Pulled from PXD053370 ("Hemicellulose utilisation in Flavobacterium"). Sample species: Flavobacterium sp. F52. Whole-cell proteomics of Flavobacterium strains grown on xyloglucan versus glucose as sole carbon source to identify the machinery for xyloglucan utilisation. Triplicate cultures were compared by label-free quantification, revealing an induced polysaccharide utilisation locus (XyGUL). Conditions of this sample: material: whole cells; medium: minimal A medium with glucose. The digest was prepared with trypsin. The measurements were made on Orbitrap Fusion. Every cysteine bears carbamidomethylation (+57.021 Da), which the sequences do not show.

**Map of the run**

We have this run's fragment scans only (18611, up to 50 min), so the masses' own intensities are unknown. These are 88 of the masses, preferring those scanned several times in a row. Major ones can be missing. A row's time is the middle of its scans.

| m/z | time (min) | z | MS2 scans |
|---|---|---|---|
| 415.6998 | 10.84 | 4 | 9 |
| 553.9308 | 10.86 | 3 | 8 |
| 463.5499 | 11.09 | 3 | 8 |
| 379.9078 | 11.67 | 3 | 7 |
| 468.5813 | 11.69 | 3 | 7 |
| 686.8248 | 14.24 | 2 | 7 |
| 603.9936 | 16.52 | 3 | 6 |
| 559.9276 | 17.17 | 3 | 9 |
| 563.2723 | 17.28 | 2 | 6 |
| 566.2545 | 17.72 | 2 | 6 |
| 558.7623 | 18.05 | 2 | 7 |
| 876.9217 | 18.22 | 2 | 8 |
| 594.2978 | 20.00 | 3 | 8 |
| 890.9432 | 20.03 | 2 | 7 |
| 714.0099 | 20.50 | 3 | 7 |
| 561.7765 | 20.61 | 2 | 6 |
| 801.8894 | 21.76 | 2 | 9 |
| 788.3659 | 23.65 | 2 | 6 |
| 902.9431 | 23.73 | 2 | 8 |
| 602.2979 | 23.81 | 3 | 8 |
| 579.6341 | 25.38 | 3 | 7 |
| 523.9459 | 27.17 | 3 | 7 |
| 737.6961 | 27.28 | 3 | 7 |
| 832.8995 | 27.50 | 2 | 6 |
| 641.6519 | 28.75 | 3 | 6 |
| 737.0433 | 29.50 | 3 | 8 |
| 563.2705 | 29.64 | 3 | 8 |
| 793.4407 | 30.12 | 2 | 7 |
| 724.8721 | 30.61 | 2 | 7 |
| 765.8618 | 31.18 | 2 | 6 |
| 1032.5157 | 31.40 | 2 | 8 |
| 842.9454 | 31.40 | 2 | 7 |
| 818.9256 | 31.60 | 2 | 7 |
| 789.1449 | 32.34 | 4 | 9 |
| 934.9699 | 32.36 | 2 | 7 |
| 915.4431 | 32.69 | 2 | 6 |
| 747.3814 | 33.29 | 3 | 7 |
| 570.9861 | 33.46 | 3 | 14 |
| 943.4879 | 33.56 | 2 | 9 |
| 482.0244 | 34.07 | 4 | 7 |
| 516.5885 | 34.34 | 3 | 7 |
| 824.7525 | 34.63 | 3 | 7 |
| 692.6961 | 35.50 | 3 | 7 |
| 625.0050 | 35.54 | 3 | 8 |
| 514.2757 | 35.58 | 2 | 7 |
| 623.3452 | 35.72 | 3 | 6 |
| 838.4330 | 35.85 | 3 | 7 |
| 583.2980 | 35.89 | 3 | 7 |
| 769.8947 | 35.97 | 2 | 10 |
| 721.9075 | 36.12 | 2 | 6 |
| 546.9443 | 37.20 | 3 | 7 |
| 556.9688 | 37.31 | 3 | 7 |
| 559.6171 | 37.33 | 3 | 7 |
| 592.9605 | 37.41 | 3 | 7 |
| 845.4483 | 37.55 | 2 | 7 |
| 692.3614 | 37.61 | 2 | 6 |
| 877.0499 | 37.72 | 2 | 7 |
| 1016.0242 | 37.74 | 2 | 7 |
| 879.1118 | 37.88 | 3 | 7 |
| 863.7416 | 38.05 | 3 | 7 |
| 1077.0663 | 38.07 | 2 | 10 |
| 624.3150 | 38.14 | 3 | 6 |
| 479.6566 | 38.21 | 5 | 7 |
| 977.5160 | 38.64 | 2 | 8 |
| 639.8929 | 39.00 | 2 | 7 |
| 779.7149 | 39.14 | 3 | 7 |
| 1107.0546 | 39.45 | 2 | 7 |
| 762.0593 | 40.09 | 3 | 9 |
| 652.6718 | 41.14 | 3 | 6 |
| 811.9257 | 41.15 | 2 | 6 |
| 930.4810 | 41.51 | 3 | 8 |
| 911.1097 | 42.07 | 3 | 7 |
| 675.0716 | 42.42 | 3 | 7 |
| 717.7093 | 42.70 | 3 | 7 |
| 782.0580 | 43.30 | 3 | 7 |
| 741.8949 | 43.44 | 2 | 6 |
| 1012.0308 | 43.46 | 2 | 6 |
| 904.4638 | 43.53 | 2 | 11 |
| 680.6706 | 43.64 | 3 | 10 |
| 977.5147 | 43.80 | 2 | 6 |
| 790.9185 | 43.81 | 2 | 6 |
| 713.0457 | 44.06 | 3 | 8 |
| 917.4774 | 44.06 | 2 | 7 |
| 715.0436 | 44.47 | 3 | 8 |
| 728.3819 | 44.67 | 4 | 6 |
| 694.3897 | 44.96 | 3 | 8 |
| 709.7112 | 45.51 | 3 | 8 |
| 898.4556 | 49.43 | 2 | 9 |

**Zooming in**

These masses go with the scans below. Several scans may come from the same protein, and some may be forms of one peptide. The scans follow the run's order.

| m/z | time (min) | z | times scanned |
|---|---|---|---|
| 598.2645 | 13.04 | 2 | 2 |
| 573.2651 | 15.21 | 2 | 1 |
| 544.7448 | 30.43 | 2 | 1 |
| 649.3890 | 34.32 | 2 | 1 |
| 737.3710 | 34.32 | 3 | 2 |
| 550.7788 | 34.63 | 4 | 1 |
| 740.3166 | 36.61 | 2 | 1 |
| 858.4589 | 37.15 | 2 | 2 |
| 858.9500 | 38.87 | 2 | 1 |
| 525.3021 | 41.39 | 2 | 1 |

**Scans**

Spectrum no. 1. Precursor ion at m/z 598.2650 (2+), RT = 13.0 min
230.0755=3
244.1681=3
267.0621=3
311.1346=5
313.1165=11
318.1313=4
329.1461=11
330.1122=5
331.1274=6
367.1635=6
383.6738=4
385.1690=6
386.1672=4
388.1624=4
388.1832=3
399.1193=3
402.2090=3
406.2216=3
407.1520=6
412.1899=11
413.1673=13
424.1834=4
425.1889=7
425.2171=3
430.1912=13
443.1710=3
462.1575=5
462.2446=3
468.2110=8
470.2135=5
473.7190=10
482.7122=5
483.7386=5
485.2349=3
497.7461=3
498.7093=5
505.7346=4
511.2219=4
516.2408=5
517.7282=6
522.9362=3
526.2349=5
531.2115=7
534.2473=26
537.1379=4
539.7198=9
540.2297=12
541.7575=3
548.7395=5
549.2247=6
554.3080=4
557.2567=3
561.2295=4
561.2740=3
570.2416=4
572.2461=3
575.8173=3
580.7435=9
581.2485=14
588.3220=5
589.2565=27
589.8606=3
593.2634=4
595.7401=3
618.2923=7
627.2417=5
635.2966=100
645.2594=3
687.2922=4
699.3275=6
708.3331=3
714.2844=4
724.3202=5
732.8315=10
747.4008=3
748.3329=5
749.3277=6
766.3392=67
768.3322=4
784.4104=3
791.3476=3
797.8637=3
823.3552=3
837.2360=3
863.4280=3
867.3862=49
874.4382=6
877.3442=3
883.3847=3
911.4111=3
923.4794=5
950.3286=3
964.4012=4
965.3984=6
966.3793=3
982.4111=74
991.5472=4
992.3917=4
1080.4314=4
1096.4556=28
Best hit: VNDTMTETER
Match confidence: 99%
From: Dipeptidyl-peptidase (BB050_02099, A0AAC9GI62, Flavobacterium anhuiense)
Annotated peaks: 534.2473 is y4; 635.2966 is y5; 766.3392 is y6; 383.6738 is y6²⁺; 867.3862 is y7; 982.4111 is y8; 1096.4556 is y9; 548.7395 is y9²⁺; 329.1461 is b3; 430.1912 is b4; 561.2295 is b5; 388.1832 is y3-NH3; 516.2408 is y4-H2O; 748.3329 is y6-H2O; 425.1889 is y7-H2O²⁺; 964.4012 is y8-H2O; 965.3984 is y8-NH3; 482.7122 is y8-H2O²⁺; 539.7198 is y9-H2O²⁺; 311.1346 is b3-H2O; 412.1899 is b4-H2O; 413.1673 is b4-NH3; 645.2594 is b6-NH3; 589.2565 is precursor-H2O²⁺; 230.0755 is int. ND

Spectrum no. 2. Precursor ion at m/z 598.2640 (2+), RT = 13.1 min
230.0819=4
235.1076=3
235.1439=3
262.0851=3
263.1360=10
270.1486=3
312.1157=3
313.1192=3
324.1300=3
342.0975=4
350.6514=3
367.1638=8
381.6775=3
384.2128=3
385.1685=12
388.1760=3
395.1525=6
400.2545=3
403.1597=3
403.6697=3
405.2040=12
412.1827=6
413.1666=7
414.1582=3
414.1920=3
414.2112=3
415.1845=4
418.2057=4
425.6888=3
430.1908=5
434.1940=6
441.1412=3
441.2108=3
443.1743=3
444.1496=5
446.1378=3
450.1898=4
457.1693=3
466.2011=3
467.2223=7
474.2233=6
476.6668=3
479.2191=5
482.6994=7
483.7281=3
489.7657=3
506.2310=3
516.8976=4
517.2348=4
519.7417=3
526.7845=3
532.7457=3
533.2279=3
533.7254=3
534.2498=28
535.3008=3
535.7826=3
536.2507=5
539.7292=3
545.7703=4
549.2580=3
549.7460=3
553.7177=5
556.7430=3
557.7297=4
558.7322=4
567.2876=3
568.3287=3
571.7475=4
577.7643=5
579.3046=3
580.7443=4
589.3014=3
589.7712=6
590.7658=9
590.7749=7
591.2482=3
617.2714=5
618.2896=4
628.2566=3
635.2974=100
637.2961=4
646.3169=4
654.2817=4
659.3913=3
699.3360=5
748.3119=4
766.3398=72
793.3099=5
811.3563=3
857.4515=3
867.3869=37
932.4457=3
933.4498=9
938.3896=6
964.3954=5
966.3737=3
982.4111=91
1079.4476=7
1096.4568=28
Same precursor as scan 1 and at about the same time. Shared peaks include that scan's b4, y4, y5, y6, y7, y8 and y9.
Best hit: VNDTMTETER
Match confidence: 99%
From: Dipeptidyl-peptidase (BB050_02099, A0AAC9GI62, Flavobacterium anhuiense)
Annotated peaks: 405.2040 is y3; 534.2498 is y4; 635.2974 is y5; 766.3398 is y6; 867.3869 is y7; 434.1940 is y7²⁺; 982.4111 is y8; 1096.4568 is y9; 430.1908 is b4; 388.1760 is y3-NH3; 425.6888 is y7-NH3²⁺; 964.3954 is y8-H2O; 482.6994 is y8-H2O²⁺; 539.7292 is y9-H2O²⁺; 312.1157 is b3-NH3; 412.1827 is b4-H2O; 413.1666 is b4-NH3

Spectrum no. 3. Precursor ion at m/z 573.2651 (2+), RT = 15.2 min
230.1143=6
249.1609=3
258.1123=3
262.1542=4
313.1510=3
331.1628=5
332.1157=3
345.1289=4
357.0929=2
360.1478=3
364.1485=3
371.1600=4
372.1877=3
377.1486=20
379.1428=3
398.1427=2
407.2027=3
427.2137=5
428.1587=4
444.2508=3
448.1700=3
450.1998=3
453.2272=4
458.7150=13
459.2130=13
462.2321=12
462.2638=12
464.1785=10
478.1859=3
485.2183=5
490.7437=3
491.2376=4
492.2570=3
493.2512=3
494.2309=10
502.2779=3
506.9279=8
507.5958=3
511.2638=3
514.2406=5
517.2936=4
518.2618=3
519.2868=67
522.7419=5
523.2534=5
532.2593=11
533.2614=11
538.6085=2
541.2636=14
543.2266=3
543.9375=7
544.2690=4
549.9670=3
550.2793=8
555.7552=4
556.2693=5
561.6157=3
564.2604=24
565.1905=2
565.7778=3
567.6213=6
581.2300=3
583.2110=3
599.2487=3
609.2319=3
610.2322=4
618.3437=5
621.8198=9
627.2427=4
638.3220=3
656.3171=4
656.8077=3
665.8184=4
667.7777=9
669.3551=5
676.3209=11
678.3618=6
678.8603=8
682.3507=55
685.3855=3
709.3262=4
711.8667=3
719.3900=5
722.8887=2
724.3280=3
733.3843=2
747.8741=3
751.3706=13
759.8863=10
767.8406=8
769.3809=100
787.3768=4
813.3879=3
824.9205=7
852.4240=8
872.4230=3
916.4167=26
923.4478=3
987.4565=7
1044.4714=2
Best hit: TGAM[Oxidation]SYGSISR
Match confidence: 99%
Annotated peaks: 262.1542 is y2; 462.2638 is y4; 519.2868 is y5; 682.3507 is y6; 769.3809 is y7; 916.4167 is y8; 458.7150 is y8²⁺; 987.4565 is y9; 494.2309 is y9²⁺; 1044.4714 is y10; 522.7419 is y10²⁺; 230.1143 is b3; 377.1486 is b4; 464.1785 is b5; 627.2427 is b6; 444.2508 is y4-H2O; 751.3706 is y7-H2O; 852.4240 is y8-CH4SO; 450.1998 is y8-NH3²⁺; 462.2321 is y9-CH4SO²⁺; 490.7437 is y10-CH4SO²⁺; 313.1510 is b4-CH4SO; 609.2319 is b6-H2O; 599.2487 is a6; 541.2636 is precursor-CH4SO²⁺; 564.2604 is precursor-H2O²⁺; 459.2130 is y8²⁺ M+1

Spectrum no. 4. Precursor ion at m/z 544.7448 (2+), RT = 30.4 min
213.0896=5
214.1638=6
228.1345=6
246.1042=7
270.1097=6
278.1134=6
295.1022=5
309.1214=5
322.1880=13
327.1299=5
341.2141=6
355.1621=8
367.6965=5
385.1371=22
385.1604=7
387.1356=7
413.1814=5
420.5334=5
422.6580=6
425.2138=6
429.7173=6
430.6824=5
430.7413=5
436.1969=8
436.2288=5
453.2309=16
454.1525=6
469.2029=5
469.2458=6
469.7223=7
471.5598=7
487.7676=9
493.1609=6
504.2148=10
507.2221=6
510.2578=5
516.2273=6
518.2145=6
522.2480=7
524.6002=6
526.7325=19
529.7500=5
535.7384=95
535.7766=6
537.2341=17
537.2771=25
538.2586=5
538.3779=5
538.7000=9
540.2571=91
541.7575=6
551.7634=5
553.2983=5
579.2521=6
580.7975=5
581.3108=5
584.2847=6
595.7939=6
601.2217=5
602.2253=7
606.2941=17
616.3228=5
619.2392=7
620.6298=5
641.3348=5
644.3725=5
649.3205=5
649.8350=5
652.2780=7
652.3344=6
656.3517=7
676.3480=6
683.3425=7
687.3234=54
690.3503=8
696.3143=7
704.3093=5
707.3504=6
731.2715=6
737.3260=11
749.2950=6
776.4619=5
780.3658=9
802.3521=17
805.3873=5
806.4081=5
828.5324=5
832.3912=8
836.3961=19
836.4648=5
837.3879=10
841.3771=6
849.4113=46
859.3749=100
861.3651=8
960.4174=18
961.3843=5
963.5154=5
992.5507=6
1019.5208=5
Best hit: QTGDFSMFR
Match confidence: 99%
From: Dipeptidyl-peptidase (BB050_02099, A0AAC9GI62, Flavobacterium anhuiense)
Annotated peaks: 322.1880 is y2; 453.2309 is y3; 540.2571 is y4; 687.3234 is y5; 802.3521 is y6; 859.3749 is y7; 960.4174 is y8; 436.1969 is y3-NH3; 522.2480 is y4-H2O; 841.3771 is y7-H2O; 213.0896 is b2-NH3; 270.1097 is b3-NH3; 385.1371 is b4-NH3; 619.2392 is b6-NH3; 749.2950 is b7-H2O; 535.7384 is precursor-H2O²⁺

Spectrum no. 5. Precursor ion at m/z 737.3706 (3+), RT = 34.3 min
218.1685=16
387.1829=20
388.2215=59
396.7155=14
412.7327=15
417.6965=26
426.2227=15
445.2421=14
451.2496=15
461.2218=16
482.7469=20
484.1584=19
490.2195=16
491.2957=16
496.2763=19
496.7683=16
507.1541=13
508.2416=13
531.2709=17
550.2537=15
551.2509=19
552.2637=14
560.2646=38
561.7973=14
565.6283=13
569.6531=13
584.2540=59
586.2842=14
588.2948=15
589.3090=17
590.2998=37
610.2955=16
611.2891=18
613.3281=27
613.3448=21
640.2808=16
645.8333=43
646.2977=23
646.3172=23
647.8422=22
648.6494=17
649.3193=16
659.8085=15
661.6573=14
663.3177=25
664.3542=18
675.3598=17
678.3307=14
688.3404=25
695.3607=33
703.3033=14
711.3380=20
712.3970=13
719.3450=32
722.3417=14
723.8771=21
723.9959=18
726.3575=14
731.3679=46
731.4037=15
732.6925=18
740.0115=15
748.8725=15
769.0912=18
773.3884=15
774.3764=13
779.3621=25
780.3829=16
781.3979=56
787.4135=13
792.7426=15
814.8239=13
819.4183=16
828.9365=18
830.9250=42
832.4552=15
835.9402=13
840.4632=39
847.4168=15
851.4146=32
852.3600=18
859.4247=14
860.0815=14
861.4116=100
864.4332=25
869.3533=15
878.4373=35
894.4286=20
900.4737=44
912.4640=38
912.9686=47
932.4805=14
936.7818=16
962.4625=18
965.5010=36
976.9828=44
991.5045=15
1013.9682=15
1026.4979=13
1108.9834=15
Best hit: TGVEYVDGVYNISTVHTIDK
Match confidence: 99%
Annotated peaks: 613.3281 is y5; 712.3970 is y6; 900.4737 is y8; 645.8333 is y11²⁺; 695.3607 is y12²⁺; 723.8771 is y13²⁺; 781.3979 is y14²⁺; 830.9250 is y15²⁺; 912.4640 is y16²⁺; 976.9828 is y17²⁺; 1026.4979 is y18²⁺; 387.1829 is b4; 550.2537 is b5; 649.3193 is b6; 731.3679 is precursor-H2O³⁺; 912.9686 is y16²⁺ M+1

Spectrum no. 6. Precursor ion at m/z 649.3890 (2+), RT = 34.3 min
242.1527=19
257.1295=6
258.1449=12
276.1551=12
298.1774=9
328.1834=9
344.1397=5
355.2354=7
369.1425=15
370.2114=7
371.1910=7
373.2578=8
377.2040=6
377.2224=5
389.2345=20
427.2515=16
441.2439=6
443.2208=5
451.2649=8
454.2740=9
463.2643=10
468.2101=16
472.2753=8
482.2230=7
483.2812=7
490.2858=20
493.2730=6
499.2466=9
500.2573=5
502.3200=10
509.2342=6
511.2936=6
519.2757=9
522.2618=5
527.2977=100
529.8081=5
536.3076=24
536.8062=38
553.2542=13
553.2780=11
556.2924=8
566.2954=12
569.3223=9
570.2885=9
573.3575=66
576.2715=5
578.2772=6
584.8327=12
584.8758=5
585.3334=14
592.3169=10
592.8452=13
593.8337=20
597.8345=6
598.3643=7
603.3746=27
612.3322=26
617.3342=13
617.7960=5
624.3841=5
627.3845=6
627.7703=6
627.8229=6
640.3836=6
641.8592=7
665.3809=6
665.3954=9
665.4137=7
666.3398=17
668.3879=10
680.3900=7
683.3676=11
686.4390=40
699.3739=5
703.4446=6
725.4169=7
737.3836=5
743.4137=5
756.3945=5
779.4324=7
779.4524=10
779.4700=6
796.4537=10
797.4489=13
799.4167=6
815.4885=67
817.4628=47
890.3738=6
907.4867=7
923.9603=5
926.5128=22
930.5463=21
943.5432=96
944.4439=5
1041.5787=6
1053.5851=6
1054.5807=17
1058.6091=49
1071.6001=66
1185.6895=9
Best hit: IIQQEIALIEK
Match confidence: 99%
From: Dipeptidyl-peptidase (BB050_02099, A0AAC9GI62, Flavobacterium anhuiense)
Annotated peaks: 276.1551 is y2; 389.2345 is y3; 502.3200 is y4; 573.3575 is y5; 686.4390 is y6; 815.4885 is y7; 943.5432 is y8; 472.2753 is y8²⁺; 1071.6001 is y9; 536.3076 is y9²⁺; 592.8452 is y10²⁺; 355.2354 is b3; 612.3322 is b5; 725.4169 is b6; 796.4537 is b7; 258.1449 is y2-H2O; 926.5128 is y8-NH3; 463.2643 is y8-H2O²⁺; 1053.5851 is y9-H2O; 1054.5807 is y9-NH3; 527.2977 is y9-H2O²⁺; 779.4324 is b7-NH3; 640.3836 is precursor-H2O²⁺; 371.1910 is int. QEI; 427.2515 is int. EIAL; 499.2466 is int. IQQE
Probably mixed in: IQQLDVIIETK (2+), giving 377.2040 is y3; 490.2858 is y4; 817.4628 is y7; 930.5463 is y8; 1058.6091 is y9

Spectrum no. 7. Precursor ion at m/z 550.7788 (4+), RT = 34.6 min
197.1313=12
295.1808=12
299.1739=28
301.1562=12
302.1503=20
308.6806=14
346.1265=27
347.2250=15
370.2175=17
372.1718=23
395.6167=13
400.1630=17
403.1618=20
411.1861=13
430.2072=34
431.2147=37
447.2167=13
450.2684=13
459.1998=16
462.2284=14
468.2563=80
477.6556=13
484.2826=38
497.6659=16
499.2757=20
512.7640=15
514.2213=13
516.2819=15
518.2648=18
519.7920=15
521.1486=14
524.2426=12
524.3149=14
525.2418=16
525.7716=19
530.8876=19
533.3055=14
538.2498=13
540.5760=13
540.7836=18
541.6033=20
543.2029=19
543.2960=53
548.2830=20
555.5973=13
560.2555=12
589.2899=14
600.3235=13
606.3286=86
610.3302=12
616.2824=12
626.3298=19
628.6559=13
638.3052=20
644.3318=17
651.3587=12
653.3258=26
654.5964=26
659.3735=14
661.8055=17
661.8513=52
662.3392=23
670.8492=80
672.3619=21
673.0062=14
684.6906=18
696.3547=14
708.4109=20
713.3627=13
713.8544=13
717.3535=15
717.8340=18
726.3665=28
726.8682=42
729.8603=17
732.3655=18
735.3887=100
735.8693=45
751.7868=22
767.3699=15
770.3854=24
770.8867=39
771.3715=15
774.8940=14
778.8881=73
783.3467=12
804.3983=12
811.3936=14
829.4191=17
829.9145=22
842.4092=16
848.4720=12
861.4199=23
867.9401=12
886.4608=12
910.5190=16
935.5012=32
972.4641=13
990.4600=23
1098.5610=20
Best hit: M[Oxidation]GLQLTAEEIYSINHHSLK
Match confidence: 99%
From: Dipeptidyl-peptidase (BB050_02099, A0AAC9GI62, Flavobacterium anhuiense)
Annotated peaks: 347.2250 is y3; 484.2826 is y4; 735.3887 is y6; 848.4720 is y7; 935.5012 is y8; 468.2563 is y8²⁺; 1098.5610 is y9; 606.3286 is y10²⁺; 670.8492 is y11²⁺; 770.8867 is y13²⁺; 540.7836 is y9-H2O²⁺; 661.8513 is y11-H2O²⁺; 662.3392 is y11-NH3²⁺; 726.3665 is y12-H2O²⁺; 726.8682 is y12-NH3²⁺; 713.3627 is b7-H2O; 842.4092 is b8-H2O; 372.1718 is int. EEI

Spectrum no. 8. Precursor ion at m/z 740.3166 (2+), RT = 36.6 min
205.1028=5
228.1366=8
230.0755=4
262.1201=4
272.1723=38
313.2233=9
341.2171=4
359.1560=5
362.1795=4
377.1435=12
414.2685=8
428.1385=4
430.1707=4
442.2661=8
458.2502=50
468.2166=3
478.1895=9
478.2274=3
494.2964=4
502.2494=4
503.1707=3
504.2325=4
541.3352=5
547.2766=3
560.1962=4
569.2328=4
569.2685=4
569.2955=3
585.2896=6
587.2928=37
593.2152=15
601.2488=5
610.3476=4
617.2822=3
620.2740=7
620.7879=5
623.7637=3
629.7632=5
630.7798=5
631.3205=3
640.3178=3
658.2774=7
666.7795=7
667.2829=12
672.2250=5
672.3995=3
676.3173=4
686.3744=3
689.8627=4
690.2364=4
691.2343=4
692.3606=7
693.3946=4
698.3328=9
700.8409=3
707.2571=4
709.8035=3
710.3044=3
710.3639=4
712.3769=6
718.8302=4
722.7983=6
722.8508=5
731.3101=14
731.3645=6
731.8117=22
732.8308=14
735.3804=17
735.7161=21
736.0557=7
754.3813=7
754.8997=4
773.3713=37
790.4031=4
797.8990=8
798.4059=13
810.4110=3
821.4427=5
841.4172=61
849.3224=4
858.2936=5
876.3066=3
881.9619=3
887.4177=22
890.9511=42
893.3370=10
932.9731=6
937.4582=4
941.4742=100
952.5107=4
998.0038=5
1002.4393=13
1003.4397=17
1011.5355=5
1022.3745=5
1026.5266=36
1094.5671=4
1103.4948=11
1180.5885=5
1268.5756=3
Best hit: FGGDTDNWEWPR
Match confidence: 99%
From: Dipeptidyl-peptidase (BB050_02099, A0AAC9GI62, Flavobacterium anhuiense)
Annotated peaks: 272.1723 is y2; 458.2502 is y3; 587.2928 is y4; 773.3713 is y5; 887.4177 is y6; 1002.4393 is y7; 1103.4948 is y8; 666.7795 is y11²⁺; 262.1201 is b3; 377.1435 is b4; 478.1895 is b5; 593.2152 is b6; 707.2571 is b7; 893.3370 is b8; 1022.3745 is b9; 601.2488 is y9-NH3²⁺; 629.7632 is y10-NH3²⁺; 658.2774 is y11-NH3²⁺; 690.2364 is b7-NH3; 876.3066 is b8-NH3; 731.3101 is precursor-H2O²⁺; 731.8117 is precursor-NH3²⁺; 230.0755 is int. GGD; 430.1707 is int. NWE

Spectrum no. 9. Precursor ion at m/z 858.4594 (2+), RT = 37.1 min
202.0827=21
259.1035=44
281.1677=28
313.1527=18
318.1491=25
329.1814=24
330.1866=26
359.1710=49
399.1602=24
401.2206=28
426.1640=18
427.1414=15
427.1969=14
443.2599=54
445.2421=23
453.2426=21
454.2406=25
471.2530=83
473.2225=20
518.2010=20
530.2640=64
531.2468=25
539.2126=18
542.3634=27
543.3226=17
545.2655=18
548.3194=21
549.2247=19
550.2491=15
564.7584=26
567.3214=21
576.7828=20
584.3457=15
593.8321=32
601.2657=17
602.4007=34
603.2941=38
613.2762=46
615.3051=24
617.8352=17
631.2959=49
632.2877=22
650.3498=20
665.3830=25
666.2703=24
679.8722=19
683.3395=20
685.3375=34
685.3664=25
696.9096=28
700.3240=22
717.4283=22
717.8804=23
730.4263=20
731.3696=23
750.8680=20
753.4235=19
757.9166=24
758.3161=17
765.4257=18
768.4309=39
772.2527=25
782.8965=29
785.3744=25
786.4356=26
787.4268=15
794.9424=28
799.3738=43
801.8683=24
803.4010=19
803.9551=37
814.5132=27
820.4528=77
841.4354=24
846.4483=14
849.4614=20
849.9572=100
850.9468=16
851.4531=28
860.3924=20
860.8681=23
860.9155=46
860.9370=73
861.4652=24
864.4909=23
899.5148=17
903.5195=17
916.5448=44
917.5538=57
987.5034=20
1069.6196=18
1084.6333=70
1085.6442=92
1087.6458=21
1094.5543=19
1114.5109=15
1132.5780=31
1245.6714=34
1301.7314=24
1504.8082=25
Best hit: SNGVILDNWDLSVKR
Match confidence: 99%
Annotated peaks: 602.4007 is y5; 717.4283 is y6; 903.5195 is y7; 1132.5780 is y9; 1245.6714 is y10; 679.8722 is y11²⁺; 757.9166 is y13²⁺; 202.0827 is b2; 259.1035 is b3; 471.2530 is b5; 584.3457 is b6; 1114.5109 is b10; 453.2426 is b5-H2O; 567.3214 is b6-NH3; 443.2599 is a5; 849.4614 is precursor-H2O²⁺; 849.9572 is precursor-NH3²⁺

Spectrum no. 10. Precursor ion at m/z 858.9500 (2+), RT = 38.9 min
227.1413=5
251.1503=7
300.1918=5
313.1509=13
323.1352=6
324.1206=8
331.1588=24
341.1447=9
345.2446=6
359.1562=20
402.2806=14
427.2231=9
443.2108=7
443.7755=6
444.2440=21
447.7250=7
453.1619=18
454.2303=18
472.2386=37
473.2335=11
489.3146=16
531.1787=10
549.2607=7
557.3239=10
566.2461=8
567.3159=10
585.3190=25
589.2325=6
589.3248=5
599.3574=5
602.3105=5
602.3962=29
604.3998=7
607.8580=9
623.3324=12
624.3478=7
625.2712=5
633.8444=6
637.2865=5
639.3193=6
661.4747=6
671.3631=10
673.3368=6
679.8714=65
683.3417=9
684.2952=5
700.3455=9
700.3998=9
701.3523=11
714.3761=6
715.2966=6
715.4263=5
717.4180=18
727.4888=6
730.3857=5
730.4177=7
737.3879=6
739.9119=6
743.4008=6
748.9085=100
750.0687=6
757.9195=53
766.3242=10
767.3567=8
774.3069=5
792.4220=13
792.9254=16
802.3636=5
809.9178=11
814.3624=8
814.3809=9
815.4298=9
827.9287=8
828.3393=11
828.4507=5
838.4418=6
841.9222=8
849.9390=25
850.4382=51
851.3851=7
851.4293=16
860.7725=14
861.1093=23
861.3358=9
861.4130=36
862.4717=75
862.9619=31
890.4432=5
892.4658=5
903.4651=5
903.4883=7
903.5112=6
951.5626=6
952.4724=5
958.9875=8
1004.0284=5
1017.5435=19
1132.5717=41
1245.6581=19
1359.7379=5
Relative to scan 9, the neutral mass is about 0.98 Da heavier. Recurring here: that scan's y5, y6, y7, y9, y10, y11²⁺ and y13²⁺. Moved by the same mass: scan 9's b5 to 472.2386, b6 to 585.3190.
Best hit: SN[Deamidated]GVILDNWDLSVKR
Match confidence: 99%
Annotated peaks: 402.2806 is y3; 489.3146 is y4; 602.3962 is y5; 717.4180 is y6; 903.5112 is y7; 1017.5435 is y8; 1132.5717 is y9; 1245.6581 is y10; 623.3324 is y10²⁺; 679.8714 is y11²⁺; 757.9195 is y13²⁺; 815.4298 is y14²⁺; 359.1562 is b4; 472.2386 is b5; 585.3190 is b6; 700.3455 is b7; 814.3809 is b8; 700.3998 is y6-NH3; 671.3631 is y11-NH3²⁺; 748.9085 is y13-H2O²⁺; 341.1447 is b4-H2O; 454.2303 is b5-H2O; 567.3159 is b6-H2O; 331.1588 is a4; 444.2440 is a5; 557.3239 is a6; 849.9390 is precursor-H2O²⁺; 850.4382 is precursor-NH3²⁺; 300.1918 is int. LSV; 531.1787 is int. DNWD

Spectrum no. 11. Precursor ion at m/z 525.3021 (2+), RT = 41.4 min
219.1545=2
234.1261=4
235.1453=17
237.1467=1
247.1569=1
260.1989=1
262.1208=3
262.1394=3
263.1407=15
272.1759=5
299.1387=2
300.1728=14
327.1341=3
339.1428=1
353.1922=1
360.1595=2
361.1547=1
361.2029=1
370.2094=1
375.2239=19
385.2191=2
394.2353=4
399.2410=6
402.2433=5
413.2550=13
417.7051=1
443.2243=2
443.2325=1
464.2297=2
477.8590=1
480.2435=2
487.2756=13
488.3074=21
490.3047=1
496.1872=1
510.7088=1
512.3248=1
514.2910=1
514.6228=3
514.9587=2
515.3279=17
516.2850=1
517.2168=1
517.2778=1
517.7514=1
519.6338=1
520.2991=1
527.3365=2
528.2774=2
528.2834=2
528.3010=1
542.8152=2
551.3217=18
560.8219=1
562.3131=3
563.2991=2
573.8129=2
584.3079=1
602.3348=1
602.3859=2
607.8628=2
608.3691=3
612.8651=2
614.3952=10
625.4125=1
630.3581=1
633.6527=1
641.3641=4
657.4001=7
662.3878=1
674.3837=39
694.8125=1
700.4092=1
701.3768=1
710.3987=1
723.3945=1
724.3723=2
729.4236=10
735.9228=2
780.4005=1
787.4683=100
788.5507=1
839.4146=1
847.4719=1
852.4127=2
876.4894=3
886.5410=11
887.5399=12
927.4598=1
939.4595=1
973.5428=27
Best hit: YVLWIIDK
Match confidence: 50%
Runners-up: YVLWLIDK (50%)
The sequence fits with Ile and with Leu.
From: Dipeptidyl-peptidase (BB050_02099, A0AAC9GI62, Flavobacterium anhuiense)
Annotated peaks (top candidate): 262.1394 is y2; 375.2239 is y3; 488.3074 is y4; 674.3837 is y5; 787.4683 is y6; 394.2353 is y6²⁺; 886.5410 is y7; 263.1407 is b2; 562.3131 is b4; 235.1453 is a2; 272.1759 is int. LW-CO; 300.1728 is int. LW; 399.2410 is int. VLW; 413.2550 is int. LWI; 512.3248 is int. VLWI; 528.2834 is int. WIID
Probably mixed in: NFVLKPFDVINIR (3+), giving 262.1208 is b2; 402.2433 is y3; 515.3279 is y4; 614.3952 is y5; 729.4236 is y6; 876.4894 is y7; 973.5428 is y8

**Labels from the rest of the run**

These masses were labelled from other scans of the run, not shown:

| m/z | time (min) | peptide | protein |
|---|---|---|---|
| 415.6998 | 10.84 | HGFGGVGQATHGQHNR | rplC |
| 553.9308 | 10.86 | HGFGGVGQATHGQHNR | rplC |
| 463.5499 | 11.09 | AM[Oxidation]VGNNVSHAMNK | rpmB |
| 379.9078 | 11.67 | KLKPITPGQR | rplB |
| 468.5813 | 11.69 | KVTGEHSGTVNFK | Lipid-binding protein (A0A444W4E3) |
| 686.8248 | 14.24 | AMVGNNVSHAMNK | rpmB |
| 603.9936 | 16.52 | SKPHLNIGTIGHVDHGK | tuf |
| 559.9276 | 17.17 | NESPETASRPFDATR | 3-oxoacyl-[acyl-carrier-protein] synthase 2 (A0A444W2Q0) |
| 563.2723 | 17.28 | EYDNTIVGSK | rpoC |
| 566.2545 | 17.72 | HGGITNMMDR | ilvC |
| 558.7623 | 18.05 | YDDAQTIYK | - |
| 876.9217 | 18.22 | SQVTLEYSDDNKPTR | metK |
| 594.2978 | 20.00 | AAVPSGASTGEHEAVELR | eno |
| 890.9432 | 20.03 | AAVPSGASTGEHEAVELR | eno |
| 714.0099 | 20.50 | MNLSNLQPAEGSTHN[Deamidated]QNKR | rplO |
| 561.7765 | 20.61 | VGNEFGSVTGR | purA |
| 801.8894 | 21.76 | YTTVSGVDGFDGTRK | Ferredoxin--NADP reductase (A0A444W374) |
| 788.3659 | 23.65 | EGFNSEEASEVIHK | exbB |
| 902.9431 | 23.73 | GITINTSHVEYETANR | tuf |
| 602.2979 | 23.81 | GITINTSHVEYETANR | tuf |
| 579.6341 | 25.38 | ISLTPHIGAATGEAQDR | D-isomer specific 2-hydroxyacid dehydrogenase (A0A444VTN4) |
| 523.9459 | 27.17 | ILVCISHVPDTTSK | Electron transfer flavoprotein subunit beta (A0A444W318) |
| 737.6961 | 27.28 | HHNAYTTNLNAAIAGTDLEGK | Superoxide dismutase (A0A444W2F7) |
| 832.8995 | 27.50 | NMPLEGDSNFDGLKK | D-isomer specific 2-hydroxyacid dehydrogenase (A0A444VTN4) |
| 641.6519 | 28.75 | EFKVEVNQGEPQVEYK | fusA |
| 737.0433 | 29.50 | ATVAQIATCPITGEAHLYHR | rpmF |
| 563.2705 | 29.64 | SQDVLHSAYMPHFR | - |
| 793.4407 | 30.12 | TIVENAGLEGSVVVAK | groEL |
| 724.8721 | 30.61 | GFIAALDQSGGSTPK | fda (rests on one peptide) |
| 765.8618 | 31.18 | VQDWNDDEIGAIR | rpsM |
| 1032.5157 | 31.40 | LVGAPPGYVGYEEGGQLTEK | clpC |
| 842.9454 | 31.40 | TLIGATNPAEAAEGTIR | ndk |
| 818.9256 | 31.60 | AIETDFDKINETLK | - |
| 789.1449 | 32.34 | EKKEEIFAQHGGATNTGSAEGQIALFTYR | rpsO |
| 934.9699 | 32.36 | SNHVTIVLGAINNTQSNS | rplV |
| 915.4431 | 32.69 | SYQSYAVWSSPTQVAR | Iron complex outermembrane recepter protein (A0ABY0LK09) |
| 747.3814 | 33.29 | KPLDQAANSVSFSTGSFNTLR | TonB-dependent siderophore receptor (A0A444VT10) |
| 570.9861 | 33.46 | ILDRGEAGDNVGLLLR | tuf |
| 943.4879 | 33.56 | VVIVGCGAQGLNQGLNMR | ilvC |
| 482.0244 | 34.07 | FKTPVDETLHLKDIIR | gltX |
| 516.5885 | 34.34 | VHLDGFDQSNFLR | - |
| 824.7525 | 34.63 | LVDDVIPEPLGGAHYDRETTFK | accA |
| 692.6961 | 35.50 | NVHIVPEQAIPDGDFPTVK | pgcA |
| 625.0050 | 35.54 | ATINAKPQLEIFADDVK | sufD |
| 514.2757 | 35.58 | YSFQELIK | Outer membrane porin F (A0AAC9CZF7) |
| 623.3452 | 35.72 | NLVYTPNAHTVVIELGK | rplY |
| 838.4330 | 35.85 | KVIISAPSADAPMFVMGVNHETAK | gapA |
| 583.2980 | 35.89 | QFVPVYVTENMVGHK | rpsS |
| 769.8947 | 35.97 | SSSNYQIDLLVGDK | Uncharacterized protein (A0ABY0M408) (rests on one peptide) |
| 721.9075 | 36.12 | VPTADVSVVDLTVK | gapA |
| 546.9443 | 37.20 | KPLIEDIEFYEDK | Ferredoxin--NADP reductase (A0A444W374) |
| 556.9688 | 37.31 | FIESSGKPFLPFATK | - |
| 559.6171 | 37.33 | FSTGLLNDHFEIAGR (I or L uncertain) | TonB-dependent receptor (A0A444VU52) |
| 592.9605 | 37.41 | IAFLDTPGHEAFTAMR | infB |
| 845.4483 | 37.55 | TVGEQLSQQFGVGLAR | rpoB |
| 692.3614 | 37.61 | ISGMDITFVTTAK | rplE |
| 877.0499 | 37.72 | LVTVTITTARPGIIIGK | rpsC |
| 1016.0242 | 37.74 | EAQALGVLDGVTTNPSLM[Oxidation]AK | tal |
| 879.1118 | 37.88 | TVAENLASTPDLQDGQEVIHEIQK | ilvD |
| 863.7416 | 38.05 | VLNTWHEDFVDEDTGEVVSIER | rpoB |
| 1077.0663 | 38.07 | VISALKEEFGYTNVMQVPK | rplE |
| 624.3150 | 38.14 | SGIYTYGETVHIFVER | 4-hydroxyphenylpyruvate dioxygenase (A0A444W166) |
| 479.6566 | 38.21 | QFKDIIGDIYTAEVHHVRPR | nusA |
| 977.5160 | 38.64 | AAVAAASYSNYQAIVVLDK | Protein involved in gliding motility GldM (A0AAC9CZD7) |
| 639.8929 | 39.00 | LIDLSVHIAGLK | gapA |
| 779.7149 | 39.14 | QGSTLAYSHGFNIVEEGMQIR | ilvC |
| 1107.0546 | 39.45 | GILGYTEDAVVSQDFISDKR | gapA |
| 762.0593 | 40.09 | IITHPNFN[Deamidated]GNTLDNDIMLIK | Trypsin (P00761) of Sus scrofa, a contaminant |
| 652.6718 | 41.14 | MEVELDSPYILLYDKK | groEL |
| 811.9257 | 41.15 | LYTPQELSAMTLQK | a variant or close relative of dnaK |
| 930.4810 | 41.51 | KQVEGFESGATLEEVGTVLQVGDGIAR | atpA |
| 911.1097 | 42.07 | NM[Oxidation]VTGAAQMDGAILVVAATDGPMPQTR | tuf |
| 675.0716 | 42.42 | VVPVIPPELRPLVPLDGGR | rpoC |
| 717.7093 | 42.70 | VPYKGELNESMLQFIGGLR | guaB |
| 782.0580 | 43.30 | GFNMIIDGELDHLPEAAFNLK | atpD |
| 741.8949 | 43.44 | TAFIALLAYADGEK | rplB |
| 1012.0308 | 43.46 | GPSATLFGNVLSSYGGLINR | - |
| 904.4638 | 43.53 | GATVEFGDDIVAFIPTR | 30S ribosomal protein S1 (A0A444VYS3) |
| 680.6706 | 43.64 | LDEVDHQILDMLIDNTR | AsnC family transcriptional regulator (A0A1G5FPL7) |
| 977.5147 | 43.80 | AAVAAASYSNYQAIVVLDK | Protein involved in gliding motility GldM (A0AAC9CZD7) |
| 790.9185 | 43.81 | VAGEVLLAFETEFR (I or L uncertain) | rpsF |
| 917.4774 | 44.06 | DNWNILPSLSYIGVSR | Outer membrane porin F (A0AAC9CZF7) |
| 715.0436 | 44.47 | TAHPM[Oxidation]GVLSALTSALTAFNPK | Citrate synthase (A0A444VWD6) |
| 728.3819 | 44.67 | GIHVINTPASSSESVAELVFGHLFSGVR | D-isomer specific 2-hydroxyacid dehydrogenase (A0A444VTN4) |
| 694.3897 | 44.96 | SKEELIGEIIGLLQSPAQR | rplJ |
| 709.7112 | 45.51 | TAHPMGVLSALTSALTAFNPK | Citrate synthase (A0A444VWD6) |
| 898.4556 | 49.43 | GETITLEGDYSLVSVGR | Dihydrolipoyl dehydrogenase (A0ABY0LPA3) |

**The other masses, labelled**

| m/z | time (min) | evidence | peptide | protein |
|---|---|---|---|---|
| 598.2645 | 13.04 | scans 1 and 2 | VNDTMTETER | Dipeptidyl-peptidase (A0AAC9GI62) |
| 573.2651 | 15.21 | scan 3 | TGAM[Oxidation]SYGSISR | - |
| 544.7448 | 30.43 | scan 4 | QTGDFSMFR | Dipeptidyl-peptidase (A0AAC9GI62) |
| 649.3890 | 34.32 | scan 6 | IIQQEIALIEK | Dipeptidyl-peptidase (A0AAC9GI62) |
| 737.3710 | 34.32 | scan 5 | TGVEYVDGVYNISTVHTIDK | - |
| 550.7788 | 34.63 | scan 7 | M[Oxidation]GLQLTAEEIYSINHHSLK | Dipeptidyl-peptidase (A0AAC9GI62) |
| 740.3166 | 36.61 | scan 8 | FGGDTDNWEWPR | Dipeptidyl-peptidase (A0AAC9GI62) |
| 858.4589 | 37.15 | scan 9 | SNGVILDNWDLSVKR | - |
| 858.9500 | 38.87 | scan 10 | SN[Deamidated]GVILDNWDLSVKR | - |
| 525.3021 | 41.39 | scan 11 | YVLWIIDK (I or L uncertain) | Dipeptidyl-peptidase (A0AAC9GI62) |
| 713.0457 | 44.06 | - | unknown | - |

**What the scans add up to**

- Scans 1, 2, 4, 6, 7, 8 and 11: 6 peptides of Dipeptidyl-peptidase (BB050_02099, A0AAC9GI62, Flavobacterium anhuiense). These scans cover residues 40-58, 138-147, 150-160, 205-225 and 692-699 of its 714 residues.